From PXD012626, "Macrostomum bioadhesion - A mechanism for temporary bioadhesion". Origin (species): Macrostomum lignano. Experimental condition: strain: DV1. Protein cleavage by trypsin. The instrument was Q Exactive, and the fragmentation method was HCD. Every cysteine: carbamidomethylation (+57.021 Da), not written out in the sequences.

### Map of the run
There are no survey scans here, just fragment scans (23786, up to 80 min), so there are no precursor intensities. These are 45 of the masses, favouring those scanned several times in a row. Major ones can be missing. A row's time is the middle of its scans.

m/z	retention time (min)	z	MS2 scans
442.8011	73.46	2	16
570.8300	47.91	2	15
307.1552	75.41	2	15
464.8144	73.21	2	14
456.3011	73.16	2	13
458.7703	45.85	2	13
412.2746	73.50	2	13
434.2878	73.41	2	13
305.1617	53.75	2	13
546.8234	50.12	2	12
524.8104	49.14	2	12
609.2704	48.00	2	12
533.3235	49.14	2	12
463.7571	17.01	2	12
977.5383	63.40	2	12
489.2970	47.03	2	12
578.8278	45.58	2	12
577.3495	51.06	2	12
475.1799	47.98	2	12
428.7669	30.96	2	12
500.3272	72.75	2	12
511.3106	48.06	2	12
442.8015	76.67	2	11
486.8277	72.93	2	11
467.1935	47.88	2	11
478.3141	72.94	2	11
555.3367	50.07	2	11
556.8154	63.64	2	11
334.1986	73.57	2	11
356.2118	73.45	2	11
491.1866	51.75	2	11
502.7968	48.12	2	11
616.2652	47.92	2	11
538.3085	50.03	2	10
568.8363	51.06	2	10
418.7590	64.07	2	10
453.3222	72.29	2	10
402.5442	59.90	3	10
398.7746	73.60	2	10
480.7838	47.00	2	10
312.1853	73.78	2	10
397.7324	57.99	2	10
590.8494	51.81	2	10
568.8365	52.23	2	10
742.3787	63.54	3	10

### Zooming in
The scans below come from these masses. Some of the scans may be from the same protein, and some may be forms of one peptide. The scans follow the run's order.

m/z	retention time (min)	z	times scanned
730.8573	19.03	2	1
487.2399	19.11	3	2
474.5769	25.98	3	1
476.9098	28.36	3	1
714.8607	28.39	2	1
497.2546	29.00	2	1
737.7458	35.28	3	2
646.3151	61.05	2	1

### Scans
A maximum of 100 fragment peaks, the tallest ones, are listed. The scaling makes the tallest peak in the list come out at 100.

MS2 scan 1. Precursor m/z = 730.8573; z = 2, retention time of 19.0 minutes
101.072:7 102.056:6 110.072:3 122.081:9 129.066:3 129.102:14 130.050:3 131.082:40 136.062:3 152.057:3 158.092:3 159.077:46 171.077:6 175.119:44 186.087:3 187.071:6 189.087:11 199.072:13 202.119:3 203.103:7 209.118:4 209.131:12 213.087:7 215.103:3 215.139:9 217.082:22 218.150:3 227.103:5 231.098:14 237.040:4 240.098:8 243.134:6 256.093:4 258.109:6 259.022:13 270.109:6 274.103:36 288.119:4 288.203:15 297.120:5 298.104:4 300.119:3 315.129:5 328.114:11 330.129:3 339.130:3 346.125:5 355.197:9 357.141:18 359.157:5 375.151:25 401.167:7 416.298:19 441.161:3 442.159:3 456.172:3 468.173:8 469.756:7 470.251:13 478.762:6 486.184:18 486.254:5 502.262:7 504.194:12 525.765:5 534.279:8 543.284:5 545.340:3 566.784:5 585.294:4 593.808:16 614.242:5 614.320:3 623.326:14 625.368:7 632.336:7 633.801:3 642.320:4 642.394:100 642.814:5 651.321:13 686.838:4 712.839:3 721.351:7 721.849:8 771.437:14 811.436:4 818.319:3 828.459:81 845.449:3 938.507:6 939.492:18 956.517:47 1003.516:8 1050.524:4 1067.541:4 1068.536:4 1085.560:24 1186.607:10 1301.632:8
Interpretation: SADTEQGEPEKIR isolated at M+1
Est. probability: 0.99
Protein: Uncharacterized protein (BOX15_Mlig005152g1, A0A267GCW9)
Fragment matches:
| m/z | ion |
|---|---|
| 175.119 | y1+ |
| 288.203 | y2+ |
| 416.298 | y3+ |
| 545.340 | y4+ |
| 642.394 | y5+ |
| 771.437 | y6+ |
| 828.459 | y7+ |
| 956.517 | y8+ |
| 478.762 | y8++ |
| 1085.560 | y9+ |
| 543.284 | y9++ |
| 1186.607 | y10+ |
| 593.808 | y10++ |
| 1301.632 | y11+ |
| 651.321 | y11++ |
| 686.838 | y12++ |
| 159.077 | b2+ |
| 274.103 | b3+ |
| 375.151 | b4+ |
| 504.194 | b5+ |
| 818.319 | b8+ |
| 158.092 | y1-NH3+ |
| 625.368 | y5-NH3+ |
| 811.436 | y7-NH3+ |
| 938.507 | y8-H2O+ |
| 939.492 | y8-NH3+ |
| 469.756 | y8-H2O++ |
| 470.251 | y8-NH3++ |
| 1067.541 | y9-H2O+ |
| 1068.536 | y9-NH3+ |
| 534.279 | y9-H2O++ |
| 585.294 | y10-NH3++ |
| 642.320 | y11-H2O++ |
| 256.093 | b3-H2O+ |
| 357.141 | b4-H2O+ |
| 486.184 | b5-H2O+ |
| 614.242 | b6-H2O+ |
| 131.082 | a2+ |
| 721.351 | precursor-H2O++ |
| 721.849 | precursor-NH3++ |
| 186.087 | int. QG |
| 187.071 | int. AD |
| 189.087 | int. DT-CO |
| 199.072 | int. DT-H2O |
| 203.103 | int. TE-CO |
| 213.087 | int. TE-H2O |
| 217.082 | int. DT |
| 227.103 | int. EP |
| 231.098 | int. TE |
| 240.098 | int. EQ-H2O |
| 258.109 | int. EQ |
| 270.109 | int. ADT-H2O |
| 288.119 | int. ADT |
| 297.120 | int. EQG-H2O |
| 315.129 | int. EQG |
| 328.114 | int. DTE-H2O |
| 346.125 | int. DTE |
| 355.197 | int. PEK |
| 359.157 | int. TEQ |
| 101.072 | immonium Q |
| 102.056 | immonium E |

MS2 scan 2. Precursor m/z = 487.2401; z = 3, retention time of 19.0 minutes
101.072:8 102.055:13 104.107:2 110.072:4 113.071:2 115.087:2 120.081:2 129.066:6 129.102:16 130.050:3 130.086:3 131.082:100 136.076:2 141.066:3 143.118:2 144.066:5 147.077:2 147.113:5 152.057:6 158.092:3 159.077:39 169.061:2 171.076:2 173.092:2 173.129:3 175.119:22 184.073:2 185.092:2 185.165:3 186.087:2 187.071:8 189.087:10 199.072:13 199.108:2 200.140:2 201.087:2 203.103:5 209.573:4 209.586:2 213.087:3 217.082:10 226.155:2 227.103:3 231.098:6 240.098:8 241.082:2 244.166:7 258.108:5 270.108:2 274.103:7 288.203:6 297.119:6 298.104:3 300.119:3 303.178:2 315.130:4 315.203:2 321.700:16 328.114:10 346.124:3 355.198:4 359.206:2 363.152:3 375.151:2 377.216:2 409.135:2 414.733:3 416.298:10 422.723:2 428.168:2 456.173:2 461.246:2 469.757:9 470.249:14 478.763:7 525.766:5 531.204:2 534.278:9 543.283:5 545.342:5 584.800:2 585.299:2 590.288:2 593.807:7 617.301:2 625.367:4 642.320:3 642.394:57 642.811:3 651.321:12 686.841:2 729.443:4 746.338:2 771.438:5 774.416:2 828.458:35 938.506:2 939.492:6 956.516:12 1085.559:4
Interpretation: SADTEQGEPEKIR
Est. probability: 0.99
Protein: Uncharacterized protein (BOX15_Mlig005152g1, A0A267GCW9)
Fragment matches:
| m/z | ion |
|---|---|
| 175.119 | y1+ |
| 288.203 | y2+ |
| 416.298 | y3+ |
| 545.342 | y4+ |
| 642.394 | y5+ |
| 321.700 | y5++ |
| 771.438 | y6+ |
| 828.458 | y7+ |
| 414.733 | y7++ |
| 956.516 | y8+ |
| 478.763 | y8++ |
| 1085.559 | y9+ |
| 543.283 | y9++ |
| 593.807 | y10++ |
| 651.321 | y11++ |
| 686.841 | y12++ |
| 159.077 | b2+ |
| 274.103 | b3+ |
| 375.151 | b4+ |
| 158.092 | y1-NH3+ |
| 200.140 | y3-NH3++ |
| 625.367 | y5-NH3+ |
| 377.216 | y6-H2O++ |
| 938.506 | y8-H2O+ |
| 939.492 | y8-NH3+ |
| 469.757 | y8-H2O++ |
| 470.249 | y8-NH3++ |
| 534.278 | y9-H2O++ |
| 584.800 | y10-H2O++ |
| 585.299 | y10-NH3++ |
| 642.320 | y11-H2O++ |
| 642.811 | y11-NH3++ |
| 141.066 | b2-H2O+ |
| 131.082 | a2+ |
| 186.087 | int. QG |
| 187.071 | int. AD |
| 189.087 | int. DT-CO |
| 199.072 | int. DT-H2O |
| 199.108 | int. EP-CO |
| 203.103 | int. TE-CO |
| 213.087 | int. TE-H2O |
| 217.082 | int. DT |
| 227.103 | int. EP |
| 231.098 | int. TE |
| 240.098 | int. EQ-H2O |
| 258.108 | int. EQ |
| 297.119 | int. EQG-H2O |
| 315.130 | int. EQG |
| 328.114 | int. DTE-H2O |
| 346.124 | int. DTE |
| 355.198 | int. PEK |
| 101.072 | immonium Q |
| 102.055 | immonium E |

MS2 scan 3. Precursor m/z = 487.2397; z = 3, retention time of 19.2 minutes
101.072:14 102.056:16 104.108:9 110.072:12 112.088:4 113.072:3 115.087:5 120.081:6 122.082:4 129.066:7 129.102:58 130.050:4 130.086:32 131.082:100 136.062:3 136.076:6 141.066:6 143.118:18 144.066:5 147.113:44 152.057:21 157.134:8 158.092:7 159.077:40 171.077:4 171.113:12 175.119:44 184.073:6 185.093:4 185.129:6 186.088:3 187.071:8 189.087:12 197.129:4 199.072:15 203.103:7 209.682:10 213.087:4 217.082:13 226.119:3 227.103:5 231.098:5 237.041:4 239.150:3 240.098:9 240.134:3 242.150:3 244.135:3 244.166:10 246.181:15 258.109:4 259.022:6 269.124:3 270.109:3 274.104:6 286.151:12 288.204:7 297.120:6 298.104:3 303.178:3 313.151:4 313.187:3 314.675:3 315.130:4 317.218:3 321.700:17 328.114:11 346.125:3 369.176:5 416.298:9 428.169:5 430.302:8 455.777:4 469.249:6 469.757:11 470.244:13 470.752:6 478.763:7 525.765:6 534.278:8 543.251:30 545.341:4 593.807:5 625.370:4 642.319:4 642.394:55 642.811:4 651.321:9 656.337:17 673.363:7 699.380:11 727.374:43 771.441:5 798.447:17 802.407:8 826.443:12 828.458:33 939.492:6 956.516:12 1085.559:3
Same precursor as scan 2 and at about the same time. Shared peaks include that scan's y5++, y6+, y7+, y8+, y8++, y9+, y10++ and y11++.
Interpretation: SADTEQGEPEKIR
Est. probability: 0.99
Protein: Uncharacterized protein (BOX15_Mlig005152g1, A0A267GCW9)
Fragment matches:
| m/z | ion |
|---|---|
| 175.119 | y1+ |
| 288.204 | y2+ |
| 416.298 | y3+ |
| 545.341 | y4+ |
| 642.394 | y5+ |
| 321.700 | y5++ |
| 771.441 | y6+ |
| 828.458 | y7+ |
| 956.516 | y8+ |
| 478.763 | y8++ |
| 1085.559 | y9+ |
| 593.807 | y10++ |
| 651.321 | y11++ |
| 159.077 | b2+ |
| 274.104 | b3+ |
| 158.092 | y1-NH3+ |
| 625.370 | y5-NH3+ |
| 313.187 | y5-NH3++ |
| 939.492 | y8-NH3+ |
| 469.757 | y8-H2O++ |
| 470.244 | y8-NH3++ |
| 534.278 | y9-H2O++ |
| 642.319 | y11-H2O++ |
| 642.811 | y11-NH3++ |
| 141.066 | b2-H2O+ |
| 131.082 | a2+ |
| 297.120 | int. EQG-H2O |
| 315.130 | int. EQG |
| 328.114 | int. DTE-H2O |
| 346.125 | int. DTE |
| 101.072 | immonium Q |
| 102.056 | immonium E |
| 112.088 | immonium R-NH3 |

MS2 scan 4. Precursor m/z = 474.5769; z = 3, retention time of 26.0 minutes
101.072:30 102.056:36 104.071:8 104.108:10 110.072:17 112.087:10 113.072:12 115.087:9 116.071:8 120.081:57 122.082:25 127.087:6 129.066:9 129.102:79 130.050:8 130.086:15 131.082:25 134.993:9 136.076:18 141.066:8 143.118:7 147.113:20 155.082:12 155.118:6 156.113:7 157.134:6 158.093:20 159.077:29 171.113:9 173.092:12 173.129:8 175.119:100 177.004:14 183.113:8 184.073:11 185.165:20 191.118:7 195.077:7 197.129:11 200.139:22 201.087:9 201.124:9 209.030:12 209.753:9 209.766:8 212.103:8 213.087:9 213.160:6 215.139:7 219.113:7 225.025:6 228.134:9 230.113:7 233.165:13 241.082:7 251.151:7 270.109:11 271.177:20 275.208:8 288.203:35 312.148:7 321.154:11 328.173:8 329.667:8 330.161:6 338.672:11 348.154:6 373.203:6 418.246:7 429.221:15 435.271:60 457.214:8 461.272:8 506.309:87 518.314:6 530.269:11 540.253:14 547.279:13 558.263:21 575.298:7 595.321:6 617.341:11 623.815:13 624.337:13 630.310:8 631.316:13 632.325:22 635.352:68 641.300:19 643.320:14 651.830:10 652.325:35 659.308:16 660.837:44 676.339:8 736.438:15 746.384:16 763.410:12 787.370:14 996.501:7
Interpretation: TGNRETQEAFIR
Est. probability: 0.99
Protein: Uncharacterized protein (BOX15_Mlig005152g1, A0A267GCW9)
Fragment matches:
| m/z | ion |
|---|---|
| 175.119 | y1+ |
| 288.203 | y2+ |
| 435.271 | y3+ |
| 506.309 | y4+ |
| 635.352 | y5+ |
| 763.410 | y6+ |
| 632.325 | y10++ |
| 660.837 | y11++ |
| 159.077 | b2+ |
| 429.221 | b4+ |
| 558.263 | b5+ |
| 659.308 | b6+ |
| 330.161 | b6++ |
| 787.370 | b7+ |
| 158.093 | y1-NH3+ |
| 271.177 | y2-NH3+ |
| 418.246 | y3-NH3+ |
| 617.341 | y5-H2O+ |
| 746.384 | y6-NH3+ |
| 373.203 | y6-H2O++ |
| 623.815 | y10-NH3++ |
| 651.830 | y11-H2O++ |
| 652.325 | y11-NH3++ |
| 141.066 | b2-H2O+ |
| 540.253 | b5-H2O+ |
| 641.300 | b6-H2O+ |
| 321.154 | b6-H2O++ |
| 131.082 | a2+ |
| 530.269 | a5+ |
| 631.316 | a6+ |
| 173.092 | int. EA-CO |
| 191.118 | int. AF-CO |
| 201.087 | int. EA |
| 212.103 | int. TQ-H2O |
| 219.113 | int. AF |
| 230.113 | int. TQ |
| 328.173 | int. GNR |
| 348.154 | int. EAF |
| 457.214 | int. GNRE |
| 101.072 | immonium Q |
| 102.056 | immonium E |
| 112.087 | immonium R-NH3 |
| 120.081 | immonium F |

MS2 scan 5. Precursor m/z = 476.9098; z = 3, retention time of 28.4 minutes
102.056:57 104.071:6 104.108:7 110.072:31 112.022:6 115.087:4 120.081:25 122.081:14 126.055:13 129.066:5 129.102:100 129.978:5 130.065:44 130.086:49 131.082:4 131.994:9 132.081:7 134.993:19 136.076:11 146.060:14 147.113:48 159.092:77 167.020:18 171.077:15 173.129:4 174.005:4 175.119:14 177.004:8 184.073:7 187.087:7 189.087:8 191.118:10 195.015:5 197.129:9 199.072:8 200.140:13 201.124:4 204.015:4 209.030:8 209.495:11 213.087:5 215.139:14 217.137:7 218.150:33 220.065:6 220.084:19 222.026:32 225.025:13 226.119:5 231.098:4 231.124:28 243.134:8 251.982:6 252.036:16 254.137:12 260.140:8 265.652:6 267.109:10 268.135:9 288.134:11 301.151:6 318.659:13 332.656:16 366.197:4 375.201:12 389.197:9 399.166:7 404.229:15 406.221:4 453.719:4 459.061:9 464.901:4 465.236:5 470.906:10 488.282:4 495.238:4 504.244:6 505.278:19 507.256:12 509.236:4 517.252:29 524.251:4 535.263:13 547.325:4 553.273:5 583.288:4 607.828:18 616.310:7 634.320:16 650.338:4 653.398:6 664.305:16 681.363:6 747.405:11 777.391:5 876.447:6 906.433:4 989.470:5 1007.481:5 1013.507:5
Interpretation: ESAKHELETWAK
Est. probability: 0.99
Protein: Uncharacterized protein (BOX15_Mlig005152g1, A0A267GCW9)
Fragment matches:
| m/z | ion |
|---|---|
| 147.113 | y1+ |
| 218.150 | y2+ |
| 404.229 | y3+ |
| 505.278 | y4+ |
| 634.320 | y5+ |
| 747.405 | y6+ |
| 876.447 | y7+ |
| 1013.507 | y8+ |
| 507.256 | y8++ |
| 650.338 | y11++ |
| 553.273 | b5+ |
| 129.102 | y1-H2O+ |
| 130.086 | y1-NH3+ |
| 200.140 | y2-H2O+ |
| 201.124 | y2-NH3+ |
| 616.310 | y5-H2O+ |
| 199.072 | b2-H2O+ |
| 535.263 | b5-H2O+ |
| 268.135 | b5-H2O++ |
| 664.305 | b6-H2O+ |
| 332.656 | b6-H2O++ |
| 777.391 | b7-H2O+ |
| 389.197 | b7-H2O++ |
| 906.433 | b8-H2O+ |
| 453.719 | b8-H2O++ |
| 1007.481 | b9-H2O+ |
| 504.244 | b9-H2O++ |
| 102.056 | a1+ |
| 189.087 | a2+ |
| 470.906 | precursor-H2O+++ |
| 509.236 | int. HELE |
| 110.072 | immonium H |
| 159.092 | immonium W |

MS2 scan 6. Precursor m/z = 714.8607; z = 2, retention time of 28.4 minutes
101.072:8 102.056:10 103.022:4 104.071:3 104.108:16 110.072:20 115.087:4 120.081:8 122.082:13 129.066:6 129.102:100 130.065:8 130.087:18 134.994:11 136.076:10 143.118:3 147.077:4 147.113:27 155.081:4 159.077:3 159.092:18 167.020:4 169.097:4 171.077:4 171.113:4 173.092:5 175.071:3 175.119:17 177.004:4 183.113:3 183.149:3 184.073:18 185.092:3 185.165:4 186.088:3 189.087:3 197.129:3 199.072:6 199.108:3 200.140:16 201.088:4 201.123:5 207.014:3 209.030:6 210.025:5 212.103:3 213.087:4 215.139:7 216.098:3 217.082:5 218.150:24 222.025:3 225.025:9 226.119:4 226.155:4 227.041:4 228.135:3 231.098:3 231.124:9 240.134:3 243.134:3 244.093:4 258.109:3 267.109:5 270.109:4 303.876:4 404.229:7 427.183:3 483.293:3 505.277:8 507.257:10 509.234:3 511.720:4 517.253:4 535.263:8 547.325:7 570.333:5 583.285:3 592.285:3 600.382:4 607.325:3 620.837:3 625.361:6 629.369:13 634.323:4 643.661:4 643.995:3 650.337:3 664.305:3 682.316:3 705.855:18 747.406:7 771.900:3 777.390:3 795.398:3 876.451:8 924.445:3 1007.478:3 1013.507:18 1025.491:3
The same neutral mass as scan 5, at another charge and at about the same time. The peaks in common include that scan's y3+, y4+, y5+, y6+, y7+, y8+, y8++ and y11++.
Interpretation: ESAKHELETWAK
Est. probability: 0.99
Protein: Uncharacterized protein (BOX15_Mlig005152g1, A0A267GCW9)
Fragment matches:
| m/z | ion |
|---|---|
| 147.113 | y1+ |
| 218.150 | y2+ |
| 404.229 | y3+ |
| 505.277 | y4+ |
| 634.323 | y5+ |
| 747.406 | y6+ |
| 876.451 | y7+ |
| 1013.507 | y8+ |
| 507.257 | y8++ |
| 650.337 | y11++ |
| 217.082 | b2+ |
| 682.316 | b6+ |
| 795.398 | b7+ |
| 924.445 | b8+ |
| 1025.491 | b9+ |
| 129.102 | y1-H2O+ |
| 130.087 | y1-NH3+ |
| 200.140 | y2-H2O+ |
| 201.123 | y2-NH3+ |
| 199.072 | b2-H2O+ |
| 270.109 | b3-H2O+ |
| 535.263 | b5-H2O+ |
| 664.305 | b6-H2O+ |
| 777.390 | b7-H2O+ |
| 1007.478 | b9-H2O+ |
| 102.056 | a1+ |
| 189.087 | a2+ |
| 705.855 | precursor-H2O++ |
| 509.234 | int. HELE |
| 110.072 | immonium H |
| 159.092 | immonium W |

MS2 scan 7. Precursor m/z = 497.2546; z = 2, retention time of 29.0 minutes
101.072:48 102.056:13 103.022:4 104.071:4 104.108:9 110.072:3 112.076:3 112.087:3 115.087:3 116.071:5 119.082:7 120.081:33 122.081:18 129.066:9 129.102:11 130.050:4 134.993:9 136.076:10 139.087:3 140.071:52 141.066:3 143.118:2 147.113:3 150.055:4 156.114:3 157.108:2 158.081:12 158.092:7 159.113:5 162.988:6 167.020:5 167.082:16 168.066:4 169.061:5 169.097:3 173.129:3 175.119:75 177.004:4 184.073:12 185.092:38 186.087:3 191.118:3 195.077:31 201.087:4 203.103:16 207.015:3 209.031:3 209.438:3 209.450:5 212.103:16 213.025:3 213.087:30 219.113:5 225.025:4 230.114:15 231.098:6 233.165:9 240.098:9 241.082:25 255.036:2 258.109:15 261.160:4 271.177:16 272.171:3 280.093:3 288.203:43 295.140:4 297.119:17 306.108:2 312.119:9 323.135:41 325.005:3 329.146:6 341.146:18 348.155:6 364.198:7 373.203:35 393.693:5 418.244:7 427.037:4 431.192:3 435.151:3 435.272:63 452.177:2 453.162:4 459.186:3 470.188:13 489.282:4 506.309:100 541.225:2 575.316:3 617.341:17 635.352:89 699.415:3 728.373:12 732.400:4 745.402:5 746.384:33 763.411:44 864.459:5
Compared with scan 4, the neutral mass is about 428.21 Da lighter. Shared peaks include that scan's y1+, y2+, y3+, y4+, y5+ and y6+. Moved by the same mass: scan 4's b6+ to 231.098 (b2+ here).
Interpretation: ETQEAFIR
Est. probability: 0.99
Protein: Uncharacterized protein (BOX15_Mlig005152g1, A0A267GCW9)
Fragment matches:
| m/z | ion |
|---|---|
| 175.119 | y1+ |
| 288.203 | y2+ |
| 435.272 | y3+ |
| 506.309 | y4+ |
| 635.352 | y5+ |
| 763.411 | y6+ |
| 864.459 | y7+ |
| 231.098 | b2+ |
| 157.108 | y1-H2O+ |
| 158.092 | y1-NH3+ |
| 271.177 | y2-NH3+ |
| 418.244 | y3-NH3+ |
| 489.282 | y4-NH3+ |
| 617.341 | y5-H2O+ |
| 745.402 | y6-H2O+ |
| 746.384 | y6-NH3+ |
| 373.203 | y6-H2O++ |
| 213.087 | b2-H2O+ |
| 341.146 | b3-H2O+ |
| 470.188 | b4-H2O+ |
| 541.225 | b5-H2O+ |
| 102.056 | a1+ |
| 203.103 | a2+ |
| 191.118 | int. AF-CO |
| 201.087 | int. EA |
| 212.103 | int. TQ-H2O |
| 219.113 | int. AF |
| 230.114 | int. TQ |
| 233.165 | int. FI-CO |
| 240.098 | int. QE-H2O |
| 258.109 | int. QE |
| 261.160 | int. FI |
| 329.146 | int. QEA |
| 348.155 | int. EAF |
| 101.072 | immonium Q |
| 112.087 | immonium R-NH3 |
| 120.081 | immonium F |

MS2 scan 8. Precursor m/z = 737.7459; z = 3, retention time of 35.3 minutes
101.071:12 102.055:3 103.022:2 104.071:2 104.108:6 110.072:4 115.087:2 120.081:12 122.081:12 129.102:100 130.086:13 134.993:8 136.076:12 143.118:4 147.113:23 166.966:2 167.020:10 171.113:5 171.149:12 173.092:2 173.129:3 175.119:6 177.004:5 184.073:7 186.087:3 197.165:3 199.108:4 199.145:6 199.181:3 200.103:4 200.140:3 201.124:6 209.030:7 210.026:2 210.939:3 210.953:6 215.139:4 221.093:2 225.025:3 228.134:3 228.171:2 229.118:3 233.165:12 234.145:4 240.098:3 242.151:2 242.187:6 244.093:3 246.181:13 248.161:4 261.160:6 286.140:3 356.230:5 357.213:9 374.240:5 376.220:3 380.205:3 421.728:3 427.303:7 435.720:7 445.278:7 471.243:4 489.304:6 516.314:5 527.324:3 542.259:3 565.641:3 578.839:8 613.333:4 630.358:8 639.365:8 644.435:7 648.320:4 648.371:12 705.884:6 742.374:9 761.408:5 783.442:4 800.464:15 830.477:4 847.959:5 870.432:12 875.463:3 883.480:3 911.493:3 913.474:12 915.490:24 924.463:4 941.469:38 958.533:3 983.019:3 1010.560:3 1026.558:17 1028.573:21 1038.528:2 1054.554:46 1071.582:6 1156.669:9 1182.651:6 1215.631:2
Interpretation: unidentified

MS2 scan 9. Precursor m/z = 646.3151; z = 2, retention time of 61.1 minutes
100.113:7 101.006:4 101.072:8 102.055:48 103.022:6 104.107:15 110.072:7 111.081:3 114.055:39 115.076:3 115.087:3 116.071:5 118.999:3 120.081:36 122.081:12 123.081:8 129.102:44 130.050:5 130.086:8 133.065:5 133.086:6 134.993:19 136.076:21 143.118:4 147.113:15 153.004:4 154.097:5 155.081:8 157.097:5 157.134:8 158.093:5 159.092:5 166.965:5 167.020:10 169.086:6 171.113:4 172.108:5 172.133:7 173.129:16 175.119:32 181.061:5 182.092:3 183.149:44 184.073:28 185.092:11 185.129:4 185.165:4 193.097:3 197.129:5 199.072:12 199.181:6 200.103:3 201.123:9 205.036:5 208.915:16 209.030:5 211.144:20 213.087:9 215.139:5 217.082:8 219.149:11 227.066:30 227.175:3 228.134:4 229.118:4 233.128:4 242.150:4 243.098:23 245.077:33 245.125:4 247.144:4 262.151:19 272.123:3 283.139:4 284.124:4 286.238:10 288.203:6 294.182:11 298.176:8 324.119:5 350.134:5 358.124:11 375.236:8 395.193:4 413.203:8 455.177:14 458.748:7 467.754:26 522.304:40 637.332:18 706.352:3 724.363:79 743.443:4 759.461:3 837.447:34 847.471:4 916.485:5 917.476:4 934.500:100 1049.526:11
Interpretation: (+42.01)-AEDPLSDFLSR
Est. probability: 0.99
Protein: Uncharacterized protein (BOX15_Mlig005152g1, A0A267GCW9)
Fragment matches:
| m/z | ion |
|---|---|
| 175.119 | y1+ |
| 262.151 | y2+ |
| 375.236 | y3+ |
| 522.304 | y4+ |
| 637.332 | y5+ |
| 724.363 | y6+ |
| 837.447 | y7+ |
| 934.500 | y8+ |
| 467.754 | y8++ |
| 1049.526 | y9+ |
| 114.055 | b1+ |
| 243.098 | b2+ |
| 358.124 | b3+ |
| 455.177 | b4+ |
| 158.093 | y1-NH3+ |
| 245.125 | y2-NH3+ |
| 706.352 | y6-H2O+ |
| 916.485 | y8-H2O+ |
| 917.476 | y8-NH3+ |
| 458.748 | y8-H2O++ |
| 173.129 | int. LS-CO |
| 183.149 | int. PL-CO |
| 185.092 | int. DP-CO |
| 201.123 | int. LS |
| 211.144 | int. PL |
| 213.087 | int. DP |
| 217.082 | int. ED-CO |
| 227.066 | int. ED-H2O |
| 245.077 | int. ED |
| 298.176 | int. PLS |
| 350.134 | int. SDF |
| 413.203 | int. DPLS |
| 102.055 | immonium E |
| 120.081 | immonium F |

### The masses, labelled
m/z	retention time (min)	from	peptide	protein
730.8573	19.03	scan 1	SADTEQGEPEKIR isolated at M+1	Uncharacterized protein (A0A267GCW9)
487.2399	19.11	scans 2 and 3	SADTEQGEPEKIR	Uncharacterized protein (A0A267GCW9)
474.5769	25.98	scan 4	TGNRETQEAFIR	Uncharacterized protein (A0A267GCW9)
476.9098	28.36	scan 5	ESAKHELETWAK	Uncharacterized protein (A0A267GCW9)
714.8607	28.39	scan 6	ESAKHELETWAK	Uncharacterized protein (A0A267GCW9)
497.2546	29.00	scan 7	ETQEAFIR	Uncharacterized protein (A0A267GCW9)
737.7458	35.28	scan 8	no label	-
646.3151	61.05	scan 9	(+42.01)-AEDPLSDFLSR	Uncharacterized protein (A0A267GCW9)

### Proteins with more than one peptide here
- Scans 1, 2, 3, 4, 5, 6, 7 and 9: 5 peptides of Uncharacterized protein (BOX15_Mlig005152g1, A0A267GCW9). These scans cover residues 2-12, 76-88, 114-125 and 136-147 of its 195 residues.